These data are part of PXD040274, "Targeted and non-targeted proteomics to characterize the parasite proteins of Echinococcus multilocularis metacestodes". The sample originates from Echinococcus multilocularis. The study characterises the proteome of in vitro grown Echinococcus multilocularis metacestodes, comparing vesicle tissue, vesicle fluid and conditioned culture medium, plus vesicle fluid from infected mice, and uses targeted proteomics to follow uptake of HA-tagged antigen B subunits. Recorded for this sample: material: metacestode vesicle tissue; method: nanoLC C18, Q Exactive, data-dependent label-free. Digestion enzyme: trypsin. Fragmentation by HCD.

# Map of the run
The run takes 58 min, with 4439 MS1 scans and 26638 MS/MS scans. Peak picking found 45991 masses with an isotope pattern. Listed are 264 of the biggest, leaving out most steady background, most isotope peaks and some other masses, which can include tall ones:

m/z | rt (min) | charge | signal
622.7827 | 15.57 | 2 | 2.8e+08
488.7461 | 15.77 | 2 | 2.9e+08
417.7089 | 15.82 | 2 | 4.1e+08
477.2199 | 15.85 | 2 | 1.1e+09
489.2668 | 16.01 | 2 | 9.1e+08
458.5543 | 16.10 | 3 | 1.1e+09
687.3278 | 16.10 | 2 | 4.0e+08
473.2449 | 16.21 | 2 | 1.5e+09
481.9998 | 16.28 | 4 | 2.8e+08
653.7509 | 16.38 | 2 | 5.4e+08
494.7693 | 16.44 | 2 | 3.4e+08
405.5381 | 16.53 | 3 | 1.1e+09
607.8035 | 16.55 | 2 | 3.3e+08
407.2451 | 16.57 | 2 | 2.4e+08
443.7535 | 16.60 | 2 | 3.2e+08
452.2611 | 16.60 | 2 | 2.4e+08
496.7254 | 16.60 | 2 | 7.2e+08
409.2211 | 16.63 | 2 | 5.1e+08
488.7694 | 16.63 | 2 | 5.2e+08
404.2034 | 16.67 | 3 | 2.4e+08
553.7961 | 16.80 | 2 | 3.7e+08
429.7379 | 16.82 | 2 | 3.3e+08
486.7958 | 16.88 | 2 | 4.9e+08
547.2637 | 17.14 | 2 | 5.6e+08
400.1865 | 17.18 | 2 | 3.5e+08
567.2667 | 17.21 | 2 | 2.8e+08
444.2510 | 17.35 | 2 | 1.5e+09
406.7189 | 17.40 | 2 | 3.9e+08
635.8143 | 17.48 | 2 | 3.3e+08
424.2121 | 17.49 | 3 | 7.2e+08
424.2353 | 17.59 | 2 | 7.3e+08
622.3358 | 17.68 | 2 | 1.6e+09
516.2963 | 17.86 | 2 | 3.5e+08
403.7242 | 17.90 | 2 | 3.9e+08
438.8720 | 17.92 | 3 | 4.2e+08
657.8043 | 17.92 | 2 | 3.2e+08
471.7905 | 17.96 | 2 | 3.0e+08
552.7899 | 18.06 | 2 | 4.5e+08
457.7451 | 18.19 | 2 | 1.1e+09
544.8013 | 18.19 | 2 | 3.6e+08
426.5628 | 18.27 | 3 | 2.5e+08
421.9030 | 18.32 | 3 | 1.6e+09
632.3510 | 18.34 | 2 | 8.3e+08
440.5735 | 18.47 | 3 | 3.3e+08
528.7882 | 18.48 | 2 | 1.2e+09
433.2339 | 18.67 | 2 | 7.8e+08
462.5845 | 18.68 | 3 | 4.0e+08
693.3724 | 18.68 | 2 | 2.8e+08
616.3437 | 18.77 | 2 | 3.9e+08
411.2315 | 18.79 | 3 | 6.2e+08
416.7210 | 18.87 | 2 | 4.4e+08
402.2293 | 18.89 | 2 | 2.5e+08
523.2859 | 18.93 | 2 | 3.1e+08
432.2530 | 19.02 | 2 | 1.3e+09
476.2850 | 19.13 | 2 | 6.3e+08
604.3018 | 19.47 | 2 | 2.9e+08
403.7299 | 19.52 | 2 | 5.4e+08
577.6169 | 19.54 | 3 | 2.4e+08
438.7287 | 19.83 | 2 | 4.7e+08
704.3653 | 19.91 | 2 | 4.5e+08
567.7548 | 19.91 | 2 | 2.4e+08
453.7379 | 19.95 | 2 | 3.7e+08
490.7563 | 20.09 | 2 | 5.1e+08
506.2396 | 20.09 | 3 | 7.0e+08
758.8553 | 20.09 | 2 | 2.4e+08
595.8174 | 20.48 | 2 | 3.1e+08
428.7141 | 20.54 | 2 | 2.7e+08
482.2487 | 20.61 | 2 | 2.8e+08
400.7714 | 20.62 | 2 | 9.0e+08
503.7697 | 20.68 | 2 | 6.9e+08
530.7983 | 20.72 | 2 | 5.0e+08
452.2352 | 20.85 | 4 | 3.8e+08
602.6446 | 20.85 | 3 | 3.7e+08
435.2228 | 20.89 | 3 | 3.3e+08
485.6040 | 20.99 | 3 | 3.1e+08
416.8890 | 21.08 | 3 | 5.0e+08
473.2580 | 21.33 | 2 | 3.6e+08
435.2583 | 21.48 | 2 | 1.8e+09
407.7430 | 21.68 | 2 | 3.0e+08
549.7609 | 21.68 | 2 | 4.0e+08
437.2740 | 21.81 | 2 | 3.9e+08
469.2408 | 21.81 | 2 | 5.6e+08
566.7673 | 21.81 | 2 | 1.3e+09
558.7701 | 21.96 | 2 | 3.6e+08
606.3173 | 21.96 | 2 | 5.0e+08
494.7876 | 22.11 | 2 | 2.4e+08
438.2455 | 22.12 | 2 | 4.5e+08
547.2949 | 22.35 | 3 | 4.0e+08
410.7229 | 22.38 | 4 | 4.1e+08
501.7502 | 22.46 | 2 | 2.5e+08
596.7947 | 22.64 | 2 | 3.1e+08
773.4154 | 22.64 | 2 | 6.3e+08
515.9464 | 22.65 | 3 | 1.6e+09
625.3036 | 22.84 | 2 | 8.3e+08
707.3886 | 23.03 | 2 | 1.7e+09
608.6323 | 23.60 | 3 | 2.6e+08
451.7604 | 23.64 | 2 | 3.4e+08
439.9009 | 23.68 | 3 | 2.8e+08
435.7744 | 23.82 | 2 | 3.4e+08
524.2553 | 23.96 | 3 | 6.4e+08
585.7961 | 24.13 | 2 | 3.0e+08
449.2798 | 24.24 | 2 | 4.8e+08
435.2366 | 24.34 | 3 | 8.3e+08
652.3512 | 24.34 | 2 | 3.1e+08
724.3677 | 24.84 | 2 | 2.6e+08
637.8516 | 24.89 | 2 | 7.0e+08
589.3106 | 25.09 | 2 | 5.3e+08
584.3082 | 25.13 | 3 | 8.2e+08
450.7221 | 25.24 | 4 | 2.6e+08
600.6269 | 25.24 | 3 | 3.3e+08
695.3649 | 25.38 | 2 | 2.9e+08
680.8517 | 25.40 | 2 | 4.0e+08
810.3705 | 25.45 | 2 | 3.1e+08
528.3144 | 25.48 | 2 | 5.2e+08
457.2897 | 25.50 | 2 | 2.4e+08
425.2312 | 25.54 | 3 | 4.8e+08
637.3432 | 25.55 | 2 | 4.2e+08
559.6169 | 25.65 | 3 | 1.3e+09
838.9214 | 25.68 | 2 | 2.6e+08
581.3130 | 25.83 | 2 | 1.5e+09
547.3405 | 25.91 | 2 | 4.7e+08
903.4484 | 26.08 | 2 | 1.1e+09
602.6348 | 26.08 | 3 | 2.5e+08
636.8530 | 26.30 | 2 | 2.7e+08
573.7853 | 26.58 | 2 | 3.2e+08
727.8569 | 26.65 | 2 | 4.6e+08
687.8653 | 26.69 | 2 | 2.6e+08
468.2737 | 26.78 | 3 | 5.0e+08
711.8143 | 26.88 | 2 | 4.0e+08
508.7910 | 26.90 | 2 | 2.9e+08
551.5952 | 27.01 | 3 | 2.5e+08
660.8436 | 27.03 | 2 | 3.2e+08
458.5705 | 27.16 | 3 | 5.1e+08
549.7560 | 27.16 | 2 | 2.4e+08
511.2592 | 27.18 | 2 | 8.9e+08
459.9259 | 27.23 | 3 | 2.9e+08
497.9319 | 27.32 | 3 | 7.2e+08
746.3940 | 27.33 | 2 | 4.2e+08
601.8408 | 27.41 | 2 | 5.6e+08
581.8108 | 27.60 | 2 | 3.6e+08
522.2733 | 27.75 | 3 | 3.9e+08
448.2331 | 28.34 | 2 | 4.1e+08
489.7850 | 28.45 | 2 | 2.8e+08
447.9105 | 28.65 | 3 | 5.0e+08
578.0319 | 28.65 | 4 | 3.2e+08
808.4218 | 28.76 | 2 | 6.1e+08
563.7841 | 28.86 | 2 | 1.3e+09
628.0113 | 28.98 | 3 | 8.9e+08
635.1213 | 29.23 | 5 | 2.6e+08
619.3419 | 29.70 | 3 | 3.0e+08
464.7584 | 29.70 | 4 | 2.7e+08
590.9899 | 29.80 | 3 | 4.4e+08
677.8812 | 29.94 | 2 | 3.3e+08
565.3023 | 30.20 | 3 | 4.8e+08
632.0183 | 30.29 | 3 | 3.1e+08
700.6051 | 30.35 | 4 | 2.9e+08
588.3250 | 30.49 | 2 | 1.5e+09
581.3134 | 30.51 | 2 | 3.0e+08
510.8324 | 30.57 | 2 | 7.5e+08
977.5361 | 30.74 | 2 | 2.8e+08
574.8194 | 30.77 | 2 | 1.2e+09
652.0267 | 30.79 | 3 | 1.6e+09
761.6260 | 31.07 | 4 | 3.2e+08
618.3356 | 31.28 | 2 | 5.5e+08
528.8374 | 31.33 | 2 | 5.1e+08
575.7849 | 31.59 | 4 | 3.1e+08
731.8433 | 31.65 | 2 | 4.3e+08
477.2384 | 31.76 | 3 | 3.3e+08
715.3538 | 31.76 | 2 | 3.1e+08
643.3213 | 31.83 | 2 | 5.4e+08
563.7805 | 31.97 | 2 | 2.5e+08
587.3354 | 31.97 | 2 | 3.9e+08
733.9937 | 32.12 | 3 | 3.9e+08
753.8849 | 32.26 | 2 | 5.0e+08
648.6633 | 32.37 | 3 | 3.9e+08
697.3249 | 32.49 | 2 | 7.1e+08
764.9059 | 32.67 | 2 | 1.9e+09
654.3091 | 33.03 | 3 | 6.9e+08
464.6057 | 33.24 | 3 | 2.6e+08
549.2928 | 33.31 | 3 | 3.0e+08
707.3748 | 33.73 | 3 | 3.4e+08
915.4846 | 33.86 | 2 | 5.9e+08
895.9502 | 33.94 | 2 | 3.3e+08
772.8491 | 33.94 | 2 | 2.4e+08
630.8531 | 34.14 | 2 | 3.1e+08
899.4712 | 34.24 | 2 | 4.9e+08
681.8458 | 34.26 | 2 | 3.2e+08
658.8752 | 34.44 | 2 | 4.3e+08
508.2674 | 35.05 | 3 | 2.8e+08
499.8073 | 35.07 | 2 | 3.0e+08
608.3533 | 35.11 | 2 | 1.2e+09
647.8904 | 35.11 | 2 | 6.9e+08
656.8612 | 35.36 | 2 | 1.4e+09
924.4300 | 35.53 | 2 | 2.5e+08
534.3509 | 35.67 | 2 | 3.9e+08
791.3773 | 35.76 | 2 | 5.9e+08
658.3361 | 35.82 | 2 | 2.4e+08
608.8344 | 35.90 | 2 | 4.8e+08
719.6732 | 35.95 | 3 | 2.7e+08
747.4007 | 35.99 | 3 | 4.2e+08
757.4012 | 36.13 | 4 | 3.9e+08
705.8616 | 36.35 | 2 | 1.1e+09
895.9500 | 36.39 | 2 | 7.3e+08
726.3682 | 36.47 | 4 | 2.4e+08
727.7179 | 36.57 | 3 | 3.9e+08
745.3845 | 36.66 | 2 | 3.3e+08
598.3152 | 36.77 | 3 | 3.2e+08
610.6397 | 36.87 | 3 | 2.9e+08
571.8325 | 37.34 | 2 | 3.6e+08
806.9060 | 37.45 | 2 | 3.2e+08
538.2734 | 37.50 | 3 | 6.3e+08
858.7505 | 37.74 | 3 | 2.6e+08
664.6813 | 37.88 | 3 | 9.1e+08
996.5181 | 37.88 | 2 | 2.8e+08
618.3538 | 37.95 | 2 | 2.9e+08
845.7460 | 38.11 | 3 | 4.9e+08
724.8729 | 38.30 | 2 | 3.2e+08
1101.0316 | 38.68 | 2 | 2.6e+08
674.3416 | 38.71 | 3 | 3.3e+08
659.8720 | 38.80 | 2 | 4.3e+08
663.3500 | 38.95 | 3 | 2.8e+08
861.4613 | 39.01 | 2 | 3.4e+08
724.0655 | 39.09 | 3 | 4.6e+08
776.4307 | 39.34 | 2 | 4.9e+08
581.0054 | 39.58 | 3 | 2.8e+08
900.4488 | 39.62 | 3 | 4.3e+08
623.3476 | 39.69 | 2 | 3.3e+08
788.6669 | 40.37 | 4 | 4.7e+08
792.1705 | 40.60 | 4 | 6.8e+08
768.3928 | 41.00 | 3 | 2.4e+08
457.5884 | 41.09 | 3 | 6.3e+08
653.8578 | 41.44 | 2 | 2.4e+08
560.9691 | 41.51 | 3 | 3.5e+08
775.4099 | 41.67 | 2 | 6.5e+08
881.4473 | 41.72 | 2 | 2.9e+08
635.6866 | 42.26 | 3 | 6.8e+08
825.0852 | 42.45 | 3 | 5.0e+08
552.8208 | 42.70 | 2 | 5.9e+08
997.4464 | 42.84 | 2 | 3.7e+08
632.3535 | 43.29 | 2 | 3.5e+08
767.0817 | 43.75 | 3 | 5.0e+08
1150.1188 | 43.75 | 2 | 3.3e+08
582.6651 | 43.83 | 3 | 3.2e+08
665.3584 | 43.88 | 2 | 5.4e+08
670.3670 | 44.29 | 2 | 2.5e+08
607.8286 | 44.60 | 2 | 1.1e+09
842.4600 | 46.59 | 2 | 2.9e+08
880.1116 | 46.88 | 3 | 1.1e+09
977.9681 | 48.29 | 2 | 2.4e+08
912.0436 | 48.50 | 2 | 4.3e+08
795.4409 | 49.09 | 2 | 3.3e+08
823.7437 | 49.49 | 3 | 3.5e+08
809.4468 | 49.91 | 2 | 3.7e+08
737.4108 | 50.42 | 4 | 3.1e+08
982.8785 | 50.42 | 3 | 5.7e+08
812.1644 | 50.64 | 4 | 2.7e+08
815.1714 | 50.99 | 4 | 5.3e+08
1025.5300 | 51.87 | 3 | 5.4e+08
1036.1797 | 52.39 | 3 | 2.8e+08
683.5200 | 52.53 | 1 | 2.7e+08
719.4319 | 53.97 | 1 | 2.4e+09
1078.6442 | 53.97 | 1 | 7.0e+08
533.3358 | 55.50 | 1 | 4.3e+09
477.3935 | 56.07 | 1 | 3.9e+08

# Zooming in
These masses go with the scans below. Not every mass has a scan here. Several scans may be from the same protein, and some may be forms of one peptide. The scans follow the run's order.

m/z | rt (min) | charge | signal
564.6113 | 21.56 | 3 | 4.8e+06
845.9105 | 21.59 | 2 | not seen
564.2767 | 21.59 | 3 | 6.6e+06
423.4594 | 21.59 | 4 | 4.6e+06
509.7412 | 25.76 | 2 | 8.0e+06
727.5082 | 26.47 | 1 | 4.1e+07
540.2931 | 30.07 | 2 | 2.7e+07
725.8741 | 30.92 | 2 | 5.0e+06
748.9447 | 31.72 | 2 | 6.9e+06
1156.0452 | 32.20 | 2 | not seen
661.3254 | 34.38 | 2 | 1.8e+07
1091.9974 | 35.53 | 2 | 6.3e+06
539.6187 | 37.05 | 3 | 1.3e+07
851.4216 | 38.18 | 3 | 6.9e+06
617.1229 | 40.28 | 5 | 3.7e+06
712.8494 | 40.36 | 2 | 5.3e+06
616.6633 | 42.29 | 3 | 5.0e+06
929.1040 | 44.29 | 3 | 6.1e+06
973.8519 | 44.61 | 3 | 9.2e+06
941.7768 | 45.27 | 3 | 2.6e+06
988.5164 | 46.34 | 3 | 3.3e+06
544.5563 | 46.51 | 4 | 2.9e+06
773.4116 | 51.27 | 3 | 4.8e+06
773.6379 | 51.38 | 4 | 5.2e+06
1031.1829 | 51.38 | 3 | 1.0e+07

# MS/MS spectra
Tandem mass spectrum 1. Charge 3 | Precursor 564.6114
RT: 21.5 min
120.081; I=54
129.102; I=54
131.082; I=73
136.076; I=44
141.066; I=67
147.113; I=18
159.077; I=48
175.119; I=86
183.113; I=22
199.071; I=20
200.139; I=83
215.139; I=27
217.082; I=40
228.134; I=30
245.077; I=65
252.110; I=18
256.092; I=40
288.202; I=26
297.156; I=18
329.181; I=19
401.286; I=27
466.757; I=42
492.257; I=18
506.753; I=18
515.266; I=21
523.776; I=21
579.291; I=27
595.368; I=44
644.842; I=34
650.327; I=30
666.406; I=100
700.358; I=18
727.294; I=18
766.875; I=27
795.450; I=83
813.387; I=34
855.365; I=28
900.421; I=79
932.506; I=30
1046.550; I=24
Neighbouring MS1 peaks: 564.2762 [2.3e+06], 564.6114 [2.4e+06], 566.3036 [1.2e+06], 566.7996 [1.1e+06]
Best match: GTDELENHEAGHLLR as its M+1 isotope
Match confidence: firm, 99%
Source protein: Glutathione synthetase (EmuJ_000700600, A0A068YBB2)
Assigned peaks: 131.082 is a2, 141.066 is b2-H2O, 159.077 is b2, 175.119 is y1, 199.071 is TD-H2O internal, 217.082 is TD internal, 245.077 is DE internal, 252.110 is NH internal, 256.092 is b3-H2O, 288.202 is y2, 401.286 is y3, 466.757 is y8^2, 515.266 is y9-NH3^2, 523.776 is y9^2, 579.291 is y10-H2O^2, 595.368 is y5, 644.842 is y11^2, 666.406 is y6, 700.358 is y12-H2O^2, 766.875 is y13^2, 795.450 is y7, 932.506 is y8, 1046.550 is y9

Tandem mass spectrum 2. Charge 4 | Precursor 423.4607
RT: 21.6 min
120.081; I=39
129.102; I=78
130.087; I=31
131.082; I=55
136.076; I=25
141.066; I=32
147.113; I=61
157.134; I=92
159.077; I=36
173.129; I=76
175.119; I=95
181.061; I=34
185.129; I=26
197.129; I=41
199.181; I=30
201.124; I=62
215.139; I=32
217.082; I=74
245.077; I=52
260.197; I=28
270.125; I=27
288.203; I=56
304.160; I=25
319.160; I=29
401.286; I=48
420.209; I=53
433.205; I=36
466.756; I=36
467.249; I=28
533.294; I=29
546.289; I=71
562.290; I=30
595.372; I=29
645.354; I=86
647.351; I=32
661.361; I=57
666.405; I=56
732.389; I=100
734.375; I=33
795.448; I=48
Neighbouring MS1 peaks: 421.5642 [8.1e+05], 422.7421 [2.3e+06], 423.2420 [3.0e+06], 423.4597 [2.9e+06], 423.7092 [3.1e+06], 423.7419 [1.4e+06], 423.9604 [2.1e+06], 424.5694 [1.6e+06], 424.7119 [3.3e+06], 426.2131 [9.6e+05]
Best match: GTDELENHEAGHLLR
Match confidence: firm, 99%
Source protein: Glutathione synthetase (EmuJ_000700600, A0A068YBB2)
Assigned peaks: 131.082 is a2, 141.066 is b2-H2O, 159.077 is b2, 175.119 is y1, 288.203 is y2, 401.286 is y3, 466.756 is y8^2, 595.372 is y5, 666.405 is y6, 795.448 is y7

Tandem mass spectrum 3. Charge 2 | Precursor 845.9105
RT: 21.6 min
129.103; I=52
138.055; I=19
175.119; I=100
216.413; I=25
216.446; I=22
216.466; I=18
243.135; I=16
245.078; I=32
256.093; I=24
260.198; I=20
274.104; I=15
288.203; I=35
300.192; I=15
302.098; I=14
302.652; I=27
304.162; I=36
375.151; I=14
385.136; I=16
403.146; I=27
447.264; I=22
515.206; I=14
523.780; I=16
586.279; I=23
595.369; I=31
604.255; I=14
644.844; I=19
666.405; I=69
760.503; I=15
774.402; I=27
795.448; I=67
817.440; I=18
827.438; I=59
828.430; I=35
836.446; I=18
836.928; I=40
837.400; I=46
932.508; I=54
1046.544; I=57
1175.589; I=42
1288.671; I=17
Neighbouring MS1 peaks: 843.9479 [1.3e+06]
The same neutral mass as scan 2, in a different charge state and at about the same time. Shared peaks include scan 2's y1, y2, y5, y6 and y7.
Best match: GTDELENHEAGHLLR
Match confidence: firm, 99%
Source protein: Glutathione synthetase (EmuJ_000700600, A0A068YBB2)
Assigned peaks: 175.119 is y1, 243.135 is EL internal, 245.078 is DE internal, 256.093 is b3-H2O, 274.104 is b3, 288.203 is y2, 375.151 is a4, 385.136 is b4-H2O, 403.146 is b4, 523.780 is y9^2, 595.369 is y5, 644.844 is y11^2, 666.405 is y6, 795.448 is y7, 837.400 is precursor-NH3^2, 932.508 is y8, 1046.544 is y9, 1175.589 is y10, 1288.671 is y11

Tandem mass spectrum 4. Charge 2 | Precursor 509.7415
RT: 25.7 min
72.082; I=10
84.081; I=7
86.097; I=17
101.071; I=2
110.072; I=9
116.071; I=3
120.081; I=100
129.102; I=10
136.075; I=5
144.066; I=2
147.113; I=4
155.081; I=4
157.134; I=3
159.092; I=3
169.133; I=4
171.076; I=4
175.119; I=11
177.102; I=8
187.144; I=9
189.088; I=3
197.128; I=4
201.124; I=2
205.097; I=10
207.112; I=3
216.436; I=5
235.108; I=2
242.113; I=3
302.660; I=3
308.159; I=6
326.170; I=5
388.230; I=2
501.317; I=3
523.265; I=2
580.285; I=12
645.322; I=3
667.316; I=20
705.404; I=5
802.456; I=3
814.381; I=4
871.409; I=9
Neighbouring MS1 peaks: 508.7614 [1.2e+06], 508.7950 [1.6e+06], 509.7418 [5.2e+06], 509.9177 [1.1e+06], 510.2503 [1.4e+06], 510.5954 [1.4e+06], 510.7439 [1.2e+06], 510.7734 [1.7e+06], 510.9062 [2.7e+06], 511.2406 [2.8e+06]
Best match: FGFSGANYR
Match confidence: firm, 99%
Source protein: Expressed protein (EmuJ_000260400, A0A087W2G0)
Assigned peaks: 120.081 is Imm-F, 136.075 is Imm-Y, 175.119 is y1, 177.102 is a2, 205.097 is b2, 207.112 is FS-CO internal, 235.108 is FS internal, 523.265 is y4, 580.285 is y5, 667.316 is y6, 814.381 is y7, 871.409 is y8

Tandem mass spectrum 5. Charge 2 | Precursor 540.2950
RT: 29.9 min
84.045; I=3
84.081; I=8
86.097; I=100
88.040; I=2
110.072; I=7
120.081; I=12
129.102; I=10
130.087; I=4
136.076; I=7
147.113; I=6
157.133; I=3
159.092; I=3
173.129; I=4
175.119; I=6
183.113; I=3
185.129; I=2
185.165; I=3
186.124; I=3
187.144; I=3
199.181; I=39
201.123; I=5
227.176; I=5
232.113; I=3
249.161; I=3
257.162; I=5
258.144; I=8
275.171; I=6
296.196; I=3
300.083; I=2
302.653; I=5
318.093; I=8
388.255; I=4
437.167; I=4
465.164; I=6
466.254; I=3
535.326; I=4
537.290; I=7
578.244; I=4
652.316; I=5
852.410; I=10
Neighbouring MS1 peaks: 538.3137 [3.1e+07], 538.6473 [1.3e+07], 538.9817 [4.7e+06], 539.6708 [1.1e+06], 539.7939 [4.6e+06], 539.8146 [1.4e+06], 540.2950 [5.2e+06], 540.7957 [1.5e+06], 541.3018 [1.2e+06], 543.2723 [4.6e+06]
Best match: LIDSDFLQK as its M+1 isotope
Match confidence: firm, 99%
Source protein: Expressed conserved protein (EmuJ_000765700, A0A068Y6F3)
Assigned peaks: 84.045 is Imm-Q-NH3, 84.081 is Imm-K-NH3, 86.097 is Imm-L/I, 88.040 is Imm-D, 120.081 is Imm-F, 129.102 is y1-H2O, 130.087 is y1-NH3, 147.113 is y1, 199.181 is a2, 227.176 is b2, 257.162 is y2-H2O, 258.144 is y2-NH3, 275.171 is y2, 300.083 is DSD-H2O internal, 318.093 is DSD internal, 388.255 is y3, 465.164 is DSDF internal, 535.326 is y4, 852.410 is y7

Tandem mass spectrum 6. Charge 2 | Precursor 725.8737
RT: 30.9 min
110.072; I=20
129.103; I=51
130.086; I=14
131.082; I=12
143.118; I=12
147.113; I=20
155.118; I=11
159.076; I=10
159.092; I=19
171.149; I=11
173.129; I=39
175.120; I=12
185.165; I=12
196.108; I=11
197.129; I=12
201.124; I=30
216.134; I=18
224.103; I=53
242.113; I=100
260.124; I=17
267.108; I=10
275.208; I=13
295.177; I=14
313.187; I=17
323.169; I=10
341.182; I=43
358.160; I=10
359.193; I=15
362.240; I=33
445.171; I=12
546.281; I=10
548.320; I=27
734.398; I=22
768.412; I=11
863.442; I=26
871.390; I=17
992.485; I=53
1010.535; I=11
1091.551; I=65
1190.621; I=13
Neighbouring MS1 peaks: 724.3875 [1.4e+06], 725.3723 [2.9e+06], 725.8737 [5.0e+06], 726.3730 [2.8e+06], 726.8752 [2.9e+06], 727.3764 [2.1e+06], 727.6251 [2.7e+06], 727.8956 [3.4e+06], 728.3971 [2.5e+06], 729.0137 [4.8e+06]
Best match: GTTVVEEWWSKK as its M+1 isotope
Match confidence: firm, 99%
Source protein: Expressed protein (EmuJ_000260400, A0A087W2G0)
Assigned peaks: 129.103 is y1-H2O, 130.086 is y1-NH3, 131.082 is a2, 147.113 is y1, 159.076 is b2, 159.092 is Imm-W, 173.129 is TV-CO internal, 201.124 is TV internal, 216.134 is SK internal, 242.113 is b3-H2O, 260.124 is b3, 275.208 is y2, 341.182 is b4-H2O, 358.160 is VEE internal, 359.193 is b4, 362.240 is y3, 445.171 is EEW internal, 546.281 is y8^2, 548.320 is y4, 734.398 is y5, 863.442 is y6, 992.485 is y7, 1091.551 is y8, 1190.621 is y9

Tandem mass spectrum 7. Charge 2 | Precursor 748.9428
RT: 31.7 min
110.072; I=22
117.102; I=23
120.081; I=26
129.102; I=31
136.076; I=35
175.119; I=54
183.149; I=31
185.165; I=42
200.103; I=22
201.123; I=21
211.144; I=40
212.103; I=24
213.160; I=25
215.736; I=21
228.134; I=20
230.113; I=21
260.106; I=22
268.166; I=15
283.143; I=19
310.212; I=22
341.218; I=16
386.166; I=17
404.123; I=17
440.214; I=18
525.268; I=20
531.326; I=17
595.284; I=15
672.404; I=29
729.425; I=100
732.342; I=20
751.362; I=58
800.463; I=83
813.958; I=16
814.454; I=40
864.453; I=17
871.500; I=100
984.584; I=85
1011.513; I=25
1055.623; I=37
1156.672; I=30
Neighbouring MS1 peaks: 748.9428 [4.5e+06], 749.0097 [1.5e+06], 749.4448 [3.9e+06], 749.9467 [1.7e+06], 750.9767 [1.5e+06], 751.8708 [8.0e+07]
Best match: LVQTALAAGPTVLSR
Match confidence: firm, 99%
Source protein: Glutathione synthetase (EmuJ_000700600, A0A068YBB2)
Assigned peaks: 175.119 is y1, 185.165 is a2, 200.103 is AAG internal, 201.123 is TV internal, 212.103 is QT-H2O internal, 213.160 is b2, 228.134 is VQ internal, 230.113 is QT internal, 341.218 is b3, 672.404 is y6, 729.425 is y7, 800.463 is y8, 871.500 is y9, 984.584 is y10, 1055.623 is y11, 1156.672 is y12
Likely interfering peptide: VGDNVFLPEYGGTK, charge 2, m/z 748.37; its peaks: 386.166 is b4, 525.268 is y5, 751.362 is y7, 1011.513 is y9

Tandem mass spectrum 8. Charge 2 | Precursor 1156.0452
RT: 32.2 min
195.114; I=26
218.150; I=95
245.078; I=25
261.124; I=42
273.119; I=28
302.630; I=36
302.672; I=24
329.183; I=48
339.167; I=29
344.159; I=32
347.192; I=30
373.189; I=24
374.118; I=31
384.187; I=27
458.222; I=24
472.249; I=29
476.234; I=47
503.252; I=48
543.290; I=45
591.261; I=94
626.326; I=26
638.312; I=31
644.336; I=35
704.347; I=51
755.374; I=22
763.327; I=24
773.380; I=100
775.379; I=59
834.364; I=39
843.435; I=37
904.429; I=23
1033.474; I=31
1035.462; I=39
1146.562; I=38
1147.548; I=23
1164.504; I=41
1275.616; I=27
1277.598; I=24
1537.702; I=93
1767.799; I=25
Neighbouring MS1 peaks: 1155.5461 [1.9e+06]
Best match: KSGQAATEPYIEMEAIDEEAK as its M+1 isotope
Match confidence: firm, 99%
Source protein: Expressed protein (EmuJ_000260400, A0A087W2G0)
Assigned peaks: 218.150 is y2, 245.078 is DE internal, 261.124 is PY internal, 273.119 is SGQ internal, 329.183 is y3-H2O, 347.192 is y3, 374.118 is DEE internal, 384.187 is b4-NH3, 458.222 is y4-H2O, 472.249 is b5, 476.234 is y4, 503.252 is EPYI internal, 543.290 is b6, 591.261 is y5, 626.326 is b7-H2O, 638.312 is b12^2, 644.336 is b7, 704.347 is y6, 755.374 is b8-H2O, 763.327 is PYIEME internal, 773.380 is b8, 775.379 is y7, 904.429 is y8, 1033.474 is b10, 1035.462 is y9, 1146.562 is b11, 1164.504 is y10, 1275.616 is b12, 1277.598 is y11, 1537.702 is y13, 1767.799 is y15

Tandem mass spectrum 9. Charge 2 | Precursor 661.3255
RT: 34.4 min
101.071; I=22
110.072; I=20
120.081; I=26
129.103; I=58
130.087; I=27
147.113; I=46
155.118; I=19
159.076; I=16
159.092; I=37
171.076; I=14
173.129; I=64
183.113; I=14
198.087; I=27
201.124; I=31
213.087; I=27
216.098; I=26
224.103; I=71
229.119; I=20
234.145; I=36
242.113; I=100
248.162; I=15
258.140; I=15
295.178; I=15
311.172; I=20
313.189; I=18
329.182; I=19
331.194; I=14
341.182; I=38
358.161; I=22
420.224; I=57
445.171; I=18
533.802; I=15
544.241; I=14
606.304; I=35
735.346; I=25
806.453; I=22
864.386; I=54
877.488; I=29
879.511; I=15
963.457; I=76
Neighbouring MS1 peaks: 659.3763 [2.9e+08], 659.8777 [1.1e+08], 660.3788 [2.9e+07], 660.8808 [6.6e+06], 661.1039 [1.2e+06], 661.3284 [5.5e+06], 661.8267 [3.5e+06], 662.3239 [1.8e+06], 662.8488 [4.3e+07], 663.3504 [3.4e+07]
Best match: GTTVVEEWWSK
Match confidence: firm, 99%
Source protein: Expressed protein (EmuJ_000260400, A0A087W2G0)
Assigned peaks: 129.103 is y1-H2O, 130.087 is y1-NH3, 147.113 is y1, 159.076 is b2, 159.092 is Imm-W, 173.129 is TV-CO internal, 183.113 is TV-H2O internal, 201.124 is TV internal, 229.119 is VE internal, 234.145 is y2, 242.113 is b3-H2O, 341.182 is b4-H2O, 358.161 is VEE internal, 420.224 is y3, 445.171 is EEW internal, 544.241 is VEEW internal, 606.304 is y4, 735.346 is y5, 864.386 is y6, 963.457 is y7

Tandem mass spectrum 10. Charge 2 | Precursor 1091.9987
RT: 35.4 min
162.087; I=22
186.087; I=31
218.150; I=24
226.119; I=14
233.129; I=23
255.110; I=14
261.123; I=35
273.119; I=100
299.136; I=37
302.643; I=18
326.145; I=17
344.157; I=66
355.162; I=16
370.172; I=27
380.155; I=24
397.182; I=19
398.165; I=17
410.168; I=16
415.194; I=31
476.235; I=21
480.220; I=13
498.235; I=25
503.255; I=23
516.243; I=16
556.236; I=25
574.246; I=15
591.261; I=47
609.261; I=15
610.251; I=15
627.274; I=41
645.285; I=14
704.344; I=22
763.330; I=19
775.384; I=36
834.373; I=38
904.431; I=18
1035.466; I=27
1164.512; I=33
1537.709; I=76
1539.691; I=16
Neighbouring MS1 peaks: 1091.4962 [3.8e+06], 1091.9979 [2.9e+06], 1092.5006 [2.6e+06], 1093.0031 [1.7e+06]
Best match: SGQAATEPYIEMEAIDEEAK as its M+1 isotope
Match confidence: firm, 99%
Source protein: Expressed protein (EmuJ_000260400, A0A087W2G0)
Assigned peaks: 186.087 is GQ internal, 218.150 is y2, 233.129 is PY-CO internal, 255.110 is b3-H2O, 261.123 is PY internal, 273.119 is b3, 326.145 is b4-H2O, 344.157 is b4, 397.182 is b5-H2O, 398.165 is b5-NH3, 415.194 is b5, 476.235 is y4, 498.235 is b6-H2O, 516.243 is b6, 591.261 is y5, 627.274 is b7-H2O, 645.285 is b7, 704.344 is y6, 763.330 is PYIEME internal, 775.384 is y7, 904.431 is y8, 1035.466 is y9, 1164.512 is y10, 1537.709 is y13

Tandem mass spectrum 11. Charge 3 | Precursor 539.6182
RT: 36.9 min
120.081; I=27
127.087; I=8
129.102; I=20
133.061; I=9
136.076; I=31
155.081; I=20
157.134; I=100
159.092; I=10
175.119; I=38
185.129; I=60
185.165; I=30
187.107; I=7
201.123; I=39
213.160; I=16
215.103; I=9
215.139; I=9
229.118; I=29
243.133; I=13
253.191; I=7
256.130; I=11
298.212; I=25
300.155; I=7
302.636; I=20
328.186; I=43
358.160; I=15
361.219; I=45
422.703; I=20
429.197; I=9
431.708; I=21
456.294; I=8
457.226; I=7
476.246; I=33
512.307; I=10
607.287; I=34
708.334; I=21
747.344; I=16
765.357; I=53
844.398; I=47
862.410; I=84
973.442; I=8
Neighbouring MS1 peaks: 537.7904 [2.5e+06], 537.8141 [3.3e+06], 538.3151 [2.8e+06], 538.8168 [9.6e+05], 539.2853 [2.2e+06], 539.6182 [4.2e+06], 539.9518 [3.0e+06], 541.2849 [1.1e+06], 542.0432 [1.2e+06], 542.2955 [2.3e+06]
Best match: AILVDLEPGTMDSVR as its M+1 isotope
Match confidence: good, 90%
Source protein: Tubulin beta-2 chain (TUB-2, Q9NFZ6)
Assigned peaks: 127.087 is PG-CO internal, 155.081 is PG internal, 157.134 is a2, 175.119 is y1, 185.129 is b2, 185.165 is LV-CO internal, 187.107 is SV internal, 201.123 is DL-CO internal, 213.160 is LV internal, 215.103 is VD internal, 215.139 is LE-CO internal, 229.118 is DL internal, 243.133 is LE internal, 256.130 is PGT internal, 298.212 is b3, 328.186 is LVD internal, 358.160 is DLE internal, 361.219 is y3, 422.703 is y8-H2O^2, 431.708 is y8^2, 457.226 is VDLE internal, 476.246 is y4, 512.307 is b5, 607.287 is y5, 708.334 is y6, 747.344 is y7-H2O, 765.357 is y7, 844.398 is y8-H2O, 862.410 is y8, 973.442 is y9-H2O

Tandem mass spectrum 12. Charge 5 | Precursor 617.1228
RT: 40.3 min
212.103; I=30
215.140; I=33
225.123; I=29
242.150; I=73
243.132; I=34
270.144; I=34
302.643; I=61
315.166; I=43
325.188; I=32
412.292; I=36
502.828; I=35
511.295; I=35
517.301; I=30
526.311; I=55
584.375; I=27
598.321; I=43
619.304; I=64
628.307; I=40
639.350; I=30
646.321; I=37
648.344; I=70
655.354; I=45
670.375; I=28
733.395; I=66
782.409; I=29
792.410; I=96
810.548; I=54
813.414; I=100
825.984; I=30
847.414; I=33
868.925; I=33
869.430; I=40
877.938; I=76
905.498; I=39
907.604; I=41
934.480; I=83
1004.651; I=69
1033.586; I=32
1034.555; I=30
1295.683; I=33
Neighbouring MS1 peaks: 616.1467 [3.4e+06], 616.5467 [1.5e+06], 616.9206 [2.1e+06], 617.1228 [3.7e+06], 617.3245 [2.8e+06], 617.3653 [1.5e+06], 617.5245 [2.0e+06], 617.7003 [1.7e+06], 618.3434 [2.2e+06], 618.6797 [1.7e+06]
Best match: LQTSVSPSVNSLLEC[Carbamidomethyl]GIFDKIHEHTLR as its M+1 isotope
Match confidence: good, 85%
Source protein: Expressed conserved protein (EmuJ_000765700, A0A068Y6F3)
Assigned peaks: 215.140 is TL internal, 225.123 is b2-NH3, 242.150 is b2, 243.132 is LE internal, 315.166 is NSL internal, 325.188 is b3-H2O, 511.295 is b5-H2O, 517.301 is y8^2, 526.311 is y4, 598.321 is b6-H2O, 639.350 is y10-H2O^2, 648.344 is y10^2, 655.354 is y5, 733.395 is y12^2, 782.409 is b8-H2O, 792.410 is y6, 813.414 is y13^2, 868.925 is y14-H2O^2, 869.430 is y14-NH3^2, 877.938 is y14^2, 905.498 is y7, 934.480 is y15^2, 1033.586 is y8, 1295.683 is y10

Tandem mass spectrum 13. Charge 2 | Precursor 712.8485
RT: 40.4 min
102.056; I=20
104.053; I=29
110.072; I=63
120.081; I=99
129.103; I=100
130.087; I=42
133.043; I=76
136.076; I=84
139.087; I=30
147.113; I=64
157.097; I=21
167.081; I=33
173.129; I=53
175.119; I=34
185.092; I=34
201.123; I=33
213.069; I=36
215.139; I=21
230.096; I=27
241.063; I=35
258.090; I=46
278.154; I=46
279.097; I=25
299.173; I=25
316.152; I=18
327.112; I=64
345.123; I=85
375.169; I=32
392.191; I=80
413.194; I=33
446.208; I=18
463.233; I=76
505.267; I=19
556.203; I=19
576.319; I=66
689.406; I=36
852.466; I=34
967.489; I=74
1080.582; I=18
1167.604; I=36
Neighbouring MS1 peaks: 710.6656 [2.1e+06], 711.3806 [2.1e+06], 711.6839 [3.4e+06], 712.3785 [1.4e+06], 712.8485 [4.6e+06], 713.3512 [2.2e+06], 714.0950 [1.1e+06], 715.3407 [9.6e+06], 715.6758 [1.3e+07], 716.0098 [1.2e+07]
Best match: C[Carbamidomethyl]PSIDYLLANMK
Match confidence: firm, 99%
Source protein: Glutathione synthetase (EmuJ_000700600, A0A068YBB2)
Assigned peaks: 104.053 is Imm-M, 129.103 is y1-H2O, 130.087 is y1-NH3, 133.043 is a1, 136.076 is Imm-Y, 147.113 is y1, 157.097 is PS-CO internal, 167.081 is PS-H2O internal, 173.129 is SI-CO internal, 185.092 is PS internal, 201.123 is SI internal, 230.096 is a2, 258.090 is b2, 278.154 is y2, 279.097 is DY internal, 299.173 is LAN internal, 316.152 is SID internal, 327.112 is b3-H2O, 345.123 is b3, 375.169 is y3-NH3, 392.191 is y3, 446.208 is y4-NH3, 463.233 is y4, 505.267 is IDYL internal, 576.319 is y5, 689.406 is y6, 852.466 is y7, 967.489 is y8, 1080.582 is y9, 1167.604 is y10

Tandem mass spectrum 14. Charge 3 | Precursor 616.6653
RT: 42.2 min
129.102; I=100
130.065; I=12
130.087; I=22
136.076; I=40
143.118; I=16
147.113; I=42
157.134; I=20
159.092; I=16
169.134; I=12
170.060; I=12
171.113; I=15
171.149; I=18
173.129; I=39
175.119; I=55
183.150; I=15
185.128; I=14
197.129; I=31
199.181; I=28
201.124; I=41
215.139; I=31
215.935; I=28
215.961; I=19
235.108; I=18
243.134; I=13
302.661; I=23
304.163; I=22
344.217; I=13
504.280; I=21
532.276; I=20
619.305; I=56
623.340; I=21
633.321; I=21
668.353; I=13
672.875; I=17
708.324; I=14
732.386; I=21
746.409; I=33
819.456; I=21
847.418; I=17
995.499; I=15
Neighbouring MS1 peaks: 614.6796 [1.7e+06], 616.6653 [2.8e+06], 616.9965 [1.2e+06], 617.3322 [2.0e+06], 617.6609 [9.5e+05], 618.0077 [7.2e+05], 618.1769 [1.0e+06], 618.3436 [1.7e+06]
Best match: QFDIVIC[Carbamidomethyl]GLDSVVARR
Match confidence: fair, 80%
Source protein: NEDD8-activating enzyme E1 catalytic subunit (EmuJ_000970100, A0A068YI94), if the peptide is right
Assigned peaks: 175.119 is y1, 344.217 is y6^2, 623.340 is y11^2, 672.875 is y12^2
Likely interfering peptide: AMKDVLESGADLSVEER, charge 3, m/z 616.97; its peaks: 304.163 is y2, 532.276 is y4, 619.305 is y5, 732.386 is y6, 847.418 is y7

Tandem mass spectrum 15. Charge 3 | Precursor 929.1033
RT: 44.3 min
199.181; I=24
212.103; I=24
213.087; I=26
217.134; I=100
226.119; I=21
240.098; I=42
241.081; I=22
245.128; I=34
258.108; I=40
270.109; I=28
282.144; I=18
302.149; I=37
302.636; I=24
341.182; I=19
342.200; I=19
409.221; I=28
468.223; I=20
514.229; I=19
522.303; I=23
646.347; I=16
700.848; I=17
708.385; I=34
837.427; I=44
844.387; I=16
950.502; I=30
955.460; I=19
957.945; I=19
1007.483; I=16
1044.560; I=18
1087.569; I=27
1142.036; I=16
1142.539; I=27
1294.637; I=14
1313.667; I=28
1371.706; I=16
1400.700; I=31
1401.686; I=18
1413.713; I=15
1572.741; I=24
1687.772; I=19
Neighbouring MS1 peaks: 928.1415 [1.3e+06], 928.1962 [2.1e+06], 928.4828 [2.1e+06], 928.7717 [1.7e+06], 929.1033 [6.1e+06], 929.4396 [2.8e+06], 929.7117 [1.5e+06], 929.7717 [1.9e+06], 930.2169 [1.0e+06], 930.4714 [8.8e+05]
Best match: EQPFGPDVNIDGDSPEHLEWIFSR as its M+1 isotope
Match confidence: firm, 99%
Source protein: NEDD8-activating enzyme E1 catalytic subunit (EmuJ_000970100, A0A068YI94)
Assigned peaks: 213.087 is PD internal, 226.119 is QP internal, 240.098 is b2-H2O, 241.081 is b2-NH3, 245.128 is y2-NH3, 258.108 is b2, 270.109 is GPD internal, 302.149 is PFG internal, 409.221 is y3, 514.229 is PFGPD internal, 522.303 is y4, 700.848 is y11^2, 708.385 is y5, 837.427 is y6, 844.387 is y14^2, 950.502 is y7, 957.945 is y16^2, 1007.483 is y17^2, 1087.569 is y8, 1142.036 is y20^2, 1142.539 is y20^2 isotope, 1313.667 is y10, 1400.700 is y11, 1572.741 is y13, 1687.772 is y14

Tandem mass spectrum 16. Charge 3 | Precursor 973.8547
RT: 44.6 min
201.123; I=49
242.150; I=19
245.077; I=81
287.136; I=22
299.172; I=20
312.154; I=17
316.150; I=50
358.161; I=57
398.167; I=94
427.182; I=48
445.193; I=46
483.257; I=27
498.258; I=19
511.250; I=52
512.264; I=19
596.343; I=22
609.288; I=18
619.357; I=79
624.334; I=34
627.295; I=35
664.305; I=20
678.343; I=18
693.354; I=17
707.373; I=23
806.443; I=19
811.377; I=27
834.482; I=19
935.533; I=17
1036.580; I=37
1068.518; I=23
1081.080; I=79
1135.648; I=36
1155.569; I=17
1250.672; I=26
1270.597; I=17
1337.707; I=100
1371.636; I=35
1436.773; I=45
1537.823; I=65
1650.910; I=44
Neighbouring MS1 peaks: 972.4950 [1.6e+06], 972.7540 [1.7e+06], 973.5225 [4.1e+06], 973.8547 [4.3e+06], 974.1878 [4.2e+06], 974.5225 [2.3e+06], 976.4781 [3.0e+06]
Best match: SLDELSLPDGQILTVSDVTTSKPLSFR as its M+1 isotope
Match confidence: firm, 99%
Source protein: NEDD8-activating enzyme E1 catalytic subunit (EmuJ_000970100, A0A068YI94)
Assigned peaks: 201.123 is b2, 242.150 is QI internal, 245.077 is DE internal, 299.172 is GQI internal, 316.150 is b3, 358.161 is LDE internal, 398.167 is PDGQ internal, 427.182 is b4-H2O, 445.193 is b4, 511.250 is PDGQI internal, 619.357 is y5, 624.334 is PDGQIL internal, 627.295 is b6-H2O, 834.482 is y7, 935.533 is y8, 1036.580 is y9, 1081.080 is y20^2, 1135.648 is y10, 1250.672 is y11, 1337.707 is y12, 1436.773 is y13, 1537.823 is y14, 1650.910 is y15

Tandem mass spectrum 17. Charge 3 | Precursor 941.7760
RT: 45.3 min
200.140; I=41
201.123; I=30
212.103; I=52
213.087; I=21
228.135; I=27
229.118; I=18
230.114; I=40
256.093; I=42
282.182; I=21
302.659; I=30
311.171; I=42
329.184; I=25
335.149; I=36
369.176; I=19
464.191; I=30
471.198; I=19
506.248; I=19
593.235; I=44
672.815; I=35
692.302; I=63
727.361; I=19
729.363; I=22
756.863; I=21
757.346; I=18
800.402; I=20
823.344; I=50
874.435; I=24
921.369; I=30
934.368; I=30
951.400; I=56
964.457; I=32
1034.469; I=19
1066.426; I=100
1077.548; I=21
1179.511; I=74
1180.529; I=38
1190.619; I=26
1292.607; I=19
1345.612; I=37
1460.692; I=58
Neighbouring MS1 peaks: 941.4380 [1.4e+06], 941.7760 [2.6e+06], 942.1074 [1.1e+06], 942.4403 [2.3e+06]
Best match: QTVLSTDFHFADPAIIDQMVEEC[Carbamidomethyl]R as its M+1 isotope
Match confidence: firm, 99%
Source protein: Glutathione synthetase (EmuJ_000700600, A0A068YBB2)
Assigned peaks: 201.123 is TV internal, 212.103 is b2-H2O, 213.087 is b2-NH3, 229.118 is ID internal, 230.114 is b2, 282.182 is PAI internal, 311.171 is b3-H2O, 329.184 is b3, 335.149 is y2, 464.191 is y3, 471.198 is HFAD internal, 506.248 is b9-H2O^2, 593.235 is y4, 672.815 is b12-H2O^2, 692.302 is y5, 727.361 is b7-H2O, 756.863 is b14-H2O^2, 757.346 is b14-NH3^2, 823.344 is y6, 874.435 is b8-H2O, 934.368 is y7-NH3, 951.400 is y7, 1066.426 is y8, 1179.511 is y9, 1292.607 is y10, 1345.612 is b12-NH3, 1460.692 is y12

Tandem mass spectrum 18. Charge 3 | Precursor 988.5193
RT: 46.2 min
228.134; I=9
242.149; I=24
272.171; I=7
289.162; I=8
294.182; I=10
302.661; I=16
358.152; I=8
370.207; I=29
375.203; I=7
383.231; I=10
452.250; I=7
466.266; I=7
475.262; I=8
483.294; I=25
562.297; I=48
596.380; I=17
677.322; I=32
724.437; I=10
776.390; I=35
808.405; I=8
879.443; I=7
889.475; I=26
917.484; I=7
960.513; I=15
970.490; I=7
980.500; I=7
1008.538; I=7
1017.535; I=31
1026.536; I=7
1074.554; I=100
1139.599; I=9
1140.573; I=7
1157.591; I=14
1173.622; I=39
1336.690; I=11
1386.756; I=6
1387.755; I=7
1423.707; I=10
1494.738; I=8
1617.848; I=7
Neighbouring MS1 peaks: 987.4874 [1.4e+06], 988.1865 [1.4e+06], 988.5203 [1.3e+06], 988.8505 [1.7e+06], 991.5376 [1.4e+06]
Best match: LQQIIQSQSMPTIASYVGGALVDSSVNR as its M+1 isotope
Match confidence: firm, 99%
Source protein: Expressed conserved protein (EmuJ_000765700, A0A068Y6F3)
Assigned peaks: 242.149 is b2, 289.162 is y2, 370.207 is b3, 383.231 is PTIA internal, 466.266 is b4-NH3, 475.262 is y4, 483.294 is b4, 562.297 is y5, 596.380 is b5, 677.322 is y6, 724.437 is b6, 776.390 is y7, 889.475 is y8, 960.513 is y9, 1008.538 is b9-H2O, 1017.535 is y10, 1074.554 is y11, 1139.599 is b10-H2O, 1140.573 is b10-NH3, 1157.591 is b10, 1173.622 is y12, 1336.690 is y13, 1423.707 is y14, 1494.738 is y15

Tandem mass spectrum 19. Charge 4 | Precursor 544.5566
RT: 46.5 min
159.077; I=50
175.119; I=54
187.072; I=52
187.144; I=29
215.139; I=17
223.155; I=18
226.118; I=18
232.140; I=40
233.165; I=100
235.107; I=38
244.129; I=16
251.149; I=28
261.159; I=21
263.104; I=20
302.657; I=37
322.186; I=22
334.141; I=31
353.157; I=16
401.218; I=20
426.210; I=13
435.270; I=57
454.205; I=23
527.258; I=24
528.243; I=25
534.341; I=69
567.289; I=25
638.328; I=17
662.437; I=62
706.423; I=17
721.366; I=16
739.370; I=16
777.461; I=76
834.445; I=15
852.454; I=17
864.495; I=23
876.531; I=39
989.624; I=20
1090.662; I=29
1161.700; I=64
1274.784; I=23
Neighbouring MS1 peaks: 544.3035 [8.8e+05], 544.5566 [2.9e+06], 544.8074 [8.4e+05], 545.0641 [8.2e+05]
Best match: ADFITSQHLATLVDKVLFR as its M+1 isotope
Match confidence: firm, 99%
Source protein: Expressed conserved protein (EmuJ_000765700, A0A068Y6F3)
Assigned peaks: 159.077 is a2, 175.119 is y1, 187.072 is b2, 187.144 is IT-CO internal, 215.139 is IT internal, 223.155 is HL-CO internal, 233.165 is FI-CO internal, 235.107 is DF-CO internal, 244.129 is DK internal, 251.149 is HL internal, 261.159 is FI internal, 263.104 is DF internal, 322.186 is y2, 334.141 is b3, 353.157 is SQH internal, 435.270 is y3, 454.205 is TSQH internal, 534.341 is y4, 662.437 is y5, 706.423 is y12^2, 777.461 is y6, 864.495 is y15^2, 876.531 is y7, 989.624 is y8, 1090.662 is y9, 1161.700 is y10, 1274.784 is y11

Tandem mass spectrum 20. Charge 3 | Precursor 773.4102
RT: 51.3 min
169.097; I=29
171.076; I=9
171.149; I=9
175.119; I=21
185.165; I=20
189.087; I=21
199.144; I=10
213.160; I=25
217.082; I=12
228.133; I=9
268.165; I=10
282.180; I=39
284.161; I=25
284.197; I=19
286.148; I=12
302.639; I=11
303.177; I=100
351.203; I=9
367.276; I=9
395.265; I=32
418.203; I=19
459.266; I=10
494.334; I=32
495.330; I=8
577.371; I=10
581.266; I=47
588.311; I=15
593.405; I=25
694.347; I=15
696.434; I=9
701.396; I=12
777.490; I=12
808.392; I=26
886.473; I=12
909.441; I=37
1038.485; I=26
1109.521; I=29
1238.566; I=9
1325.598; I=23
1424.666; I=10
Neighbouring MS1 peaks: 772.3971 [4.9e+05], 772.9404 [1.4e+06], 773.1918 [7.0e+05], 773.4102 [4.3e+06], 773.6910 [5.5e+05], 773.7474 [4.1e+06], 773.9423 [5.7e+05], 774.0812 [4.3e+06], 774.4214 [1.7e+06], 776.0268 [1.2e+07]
Best match: TSLPAILVVVSEAETNIYDQR
Match confidence: firm, 99%
Source protein: Glutathione synthetase (EmuJ_000700600, A0A068YBB2)
Assigned peaks: 169.097 is PA internal, 171.076 is b2-H2O, 171.149 is VV-CO internal, 175.119 is y1, 185.165 is LV-CO internal, 189.087 is b2, 199.144 is VV internal, 213.160 is LV internal, 217.082 is SE internal, 228.133 is NI internal, 282.180 is LPA internal, 284.161 is b3-H2O, 286.148 is y2-NH3, 303.177 is y2, 395.265 is LPAI internal, 418.203 is y3, 494.334 is PAILV internal, 581.266 is y4, 593.405 is PAILVV internal, 694.347 is y5, 696.434 is b7, 777.490 is b8-H2O, 808.392 is y6, 909.441 is y7, 1038.485 is y8, 1109.521 is y9, 1238.566 is y10, 1325.598 is y11, 1424.666 is y12

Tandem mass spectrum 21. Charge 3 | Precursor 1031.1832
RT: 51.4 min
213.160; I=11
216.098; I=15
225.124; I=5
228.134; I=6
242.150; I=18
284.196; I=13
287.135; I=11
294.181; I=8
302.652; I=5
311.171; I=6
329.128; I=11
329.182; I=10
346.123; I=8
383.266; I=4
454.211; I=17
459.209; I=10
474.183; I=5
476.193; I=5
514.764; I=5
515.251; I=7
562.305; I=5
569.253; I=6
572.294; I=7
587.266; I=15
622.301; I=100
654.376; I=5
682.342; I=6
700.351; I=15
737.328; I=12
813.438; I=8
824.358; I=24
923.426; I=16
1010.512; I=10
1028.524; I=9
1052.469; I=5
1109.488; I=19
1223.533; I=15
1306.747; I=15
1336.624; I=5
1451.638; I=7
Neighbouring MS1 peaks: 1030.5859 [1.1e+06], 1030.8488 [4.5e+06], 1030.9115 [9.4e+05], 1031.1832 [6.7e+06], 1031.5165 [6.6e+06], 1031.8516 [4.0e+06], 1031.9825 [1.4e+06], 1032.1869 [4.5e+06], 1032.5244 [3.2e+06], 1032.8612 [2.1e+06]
Best match: IQSEEIINTIVSQALDLNGEVSDPAC[Carbamidomethyl]FK as its M+1 isotope
Match confidence: firm, 98%
Source protein: Expressed conserved protein (EmuJ_000765700, A0A068Y6F3)
Assigned peaks: 213.160 is IV internal, 216.098 is QS internal, 225.124 is b2-NH3, 228.134 is IN internal, 242.150 is b2, 287.135 is SQA internal, 294.181 is y2, 311.171 is b3-H2O, 329.128 is PAC[Carbamidomethyl] internal, 329.182 is b3, 346.123 is SEE internal, 454.211 is y3, 459.209 is SEEI internal, 474.183 is QSEE internal, 476.193 is PAC[Carbamidomethyl]F internal, 569.253 is b5-H2O, 587.266 is b5, 622.301 is y5, 682.342 is b6-H2O, 700.351 is b6, 737.328 is y6, 813.438 is b7, 824.358 is y7, 923.426 is y8, 1010.512 is b9-H2O, 1028.524 is b9, 1052.469 is y9, 1109.488 is y10, 1223.533 is y11, 1336.624 is y12, 1451.638 is y13

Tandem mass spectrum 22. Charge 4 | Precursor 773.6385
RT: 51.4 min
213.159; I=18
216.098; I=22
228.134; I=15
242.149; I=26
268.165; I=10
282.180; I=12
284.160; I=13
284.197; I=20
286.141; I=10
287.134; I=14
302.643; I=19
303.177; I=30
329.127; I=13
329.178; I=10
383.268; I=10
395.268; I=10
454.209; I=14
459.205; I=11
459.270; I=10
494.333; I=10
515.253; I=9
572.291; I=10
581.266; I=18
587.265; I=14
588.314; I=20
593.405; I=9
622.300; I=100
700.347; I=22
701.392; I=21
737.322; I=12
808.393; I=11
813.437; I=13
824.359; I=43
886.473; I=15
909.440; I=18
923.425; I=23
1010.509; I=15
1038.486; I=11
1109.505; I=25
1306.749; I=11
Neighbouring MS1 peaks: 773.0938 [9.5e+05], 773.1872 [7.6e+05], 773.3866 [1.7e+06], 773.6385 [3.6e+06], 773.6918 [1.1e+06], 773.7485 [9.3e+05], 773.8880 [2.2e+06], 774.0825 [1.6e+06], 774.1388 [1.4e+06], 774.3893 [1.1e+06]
Best match: IQSEEIINTIVSQALDLNGEVSDPAC[Carbamidomethyl]FK as its M+1 isotope
Match confidence: fair, 80%
Could also be: IQSEEIINTIVSQALDLN[Deamidated]GEVSDPAC[Carbamidomethyl]FK (speculative, 10%)
A deamidated peptide is hard to tell from a heavier isotope of the unmodified one.
Source protein: Expressed conserved protein (EmuJ_000765700, A0A068Y6F3)
Assigned peaks under the best match: 213.159 is IV internal, 216.098 is QS internal, 228.134 is IN internal, 242.149 is b2, 286.141 is GEV internal, 287.134 is SQA internal, 329.127 is PAC[Carbamidomethyl] internal, 329.178 is b3, 454.209 is y3, 459.205 is SEEI internal, 587.265 is b5, 622.300 is y5, 700.347 is b6, 737.322 is y6, 813.437 is b7, 824.359 is y7, 923.425 is y8, 1010.509 is b9-H2O

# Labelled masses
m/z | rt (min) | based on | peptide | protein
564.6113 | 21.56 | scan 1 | GTDELENHEAGHLLR as its M+1 isotope | Glutathione synthetase (A0A068YBB2)
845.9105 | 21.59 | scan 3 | GTDELENHEAGHLLR | Glutathione synthetase (A0A068YBB2)
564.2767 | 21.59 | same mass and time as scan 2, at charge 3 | GTDELENHEAGHLLR | Glutathione synthetase (A0A068YBB2)
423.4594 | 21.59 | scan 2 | GTDELENHEAGHLLR | Glutathione synthetase (A0A068YBB2)
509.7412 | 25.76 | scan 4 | FGFSGANYR | Expressed protein (A0A087W2G0)
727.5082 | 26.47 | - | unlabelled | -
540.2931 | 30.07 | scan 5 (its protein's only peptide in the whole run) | LIDSDFLQK as its M+1 isotope | Expressed conserved protein (A0A068Y6F3) (rests on one peptide)
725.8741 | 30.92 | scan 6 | GTTVVEEWWSKK as its M+1 isotope | Expressed protein (A0A087W2G0)
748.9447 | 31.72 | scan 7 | LVQTALAAGPTVLSR | Glutathione synthetase (A0A068YBB2)
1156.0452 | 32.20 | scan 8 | KSGQAATEPYIEMEAIDEEAK as its M+1 isotope | Expressed protein (A0A087W2G0)
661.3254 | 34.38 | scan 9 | GTTVVEEWWSK | Expressed protein (A0A087W2G0)
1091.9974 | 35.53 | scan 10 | SGQAATEPYIEMEAIDEEAK as its M+1 isotope | Expressed protein (A0A087W2G0)
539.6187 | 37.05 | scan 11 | AILVDLEPGTMDSVR as its M+1 isotope | TUB-2
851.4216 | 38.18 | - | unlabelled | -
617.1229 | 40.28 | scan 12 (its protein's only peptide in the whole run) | LQTSVSPSVNSLLEC[Carbamidomethyl]GIFDKIHEHTLR as its M+1 isotope | Expressed conserved protein (A0A068Y6F3) (rests on one peptide)
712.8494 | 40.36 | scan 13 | C[Carbamidomethyl]PSIDYLLANMK | Glutathione synthetase (A0A068YBB2)
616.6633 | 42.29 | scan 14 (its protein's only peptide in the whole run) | QFDIVIC[Carbamidomethyl]GLDSVVARR (uncertain) | NEDD8-activating enzyme E1 catalytic subunit (A0A068YI94), if the peptide is right (rests on one peptide)
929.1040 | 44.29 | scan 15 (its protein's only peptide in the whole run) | EQPFGPDVNIDGDSPEHLEWIFSR as its M+1 isotope | NEDD8-activating enzyme E1 catalytic subunit (A0A068YI94) (rests on one peptide)
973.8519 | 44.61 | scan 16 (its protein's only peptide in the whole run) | SLDELSLPDGQILTVSDVTTSKPLSFR as its M+1 isotope | NEDD8-activating enzyme E1 catalytic subunit (A0A068YI94) (rests on one peptide)
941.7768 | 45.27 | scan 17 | QTVLSTDFHFADPAIIDQMVEEC[Carbamidomethyl]R as its M+1 isotope | Glutathione synthetase (A0A068YBB2)
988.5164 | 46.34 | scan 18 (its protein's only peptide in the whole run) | LQQIIQSQSMPTIASYVGGALVDSSVNR as its M+1 isotope | Expressed conserved protein (A0A068Y6F3) (rests on one peptide)
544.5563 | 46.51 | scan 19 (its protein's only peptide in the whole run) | ADFITSQHLATLVDKVLFR as its M+1 isotope | Expressed conserved protein (A0A068Y6F3) (rests on one peptide)
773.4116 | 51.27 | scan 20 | TSLPAILVVVSEAETNIYDQR | Glutathione synthetase (A0A068YBB2)
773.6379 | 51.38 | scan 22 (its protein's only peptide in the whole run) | IQSEEIINTIVSQALDLNGEVSDPAC[Carbamidomethyl]FK as its M+1 isotope (uncertain) | Expressed conserved protein (A0A068Y6F3) (rests on one peptide)
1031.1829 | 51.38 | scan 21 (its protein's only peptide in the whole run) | IQSEEIINTIVSQALDLNGEVSDPAC[Carbamidomethyl]FK as its M+1 isotope | Expressed conserved protein (A0A068Y6F3) (rests on one peptide)

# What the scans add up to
- Scans 1, 2, 3, 7, 13, 17 and 20: 5 peptides of Glutathione synthetase (EmuJ_000700600, A0A068YBB2). These scans cover residues 209-229, 308-334, 352-375 and 457-471 of its 513 residues.
- Scans 4, 6, 8, 9 and 10: 5 peptides of Expressed protein (EmuJ_000260400, A0A087W2G0). These scans cover residues 28-36 and 264-295 of its 295 residues.
- Scans 5, 12, 18, 19, 21 and 22: 5 peptides of Expressed conserved protein (EmuJ_000765700, A0A068Y6F3). These scans cover residues 24-79, 93-128 and 300-318 of its 399 residues.
- Scans 15 and 16: 2 peptides of NEDD8-activating enzyme E1 catalytic subunit (EmuJ_000970100, A0A068YI94). These scans cover residues 198-221 and 368-394 of its 401 residues. Scan 14 may belong here too.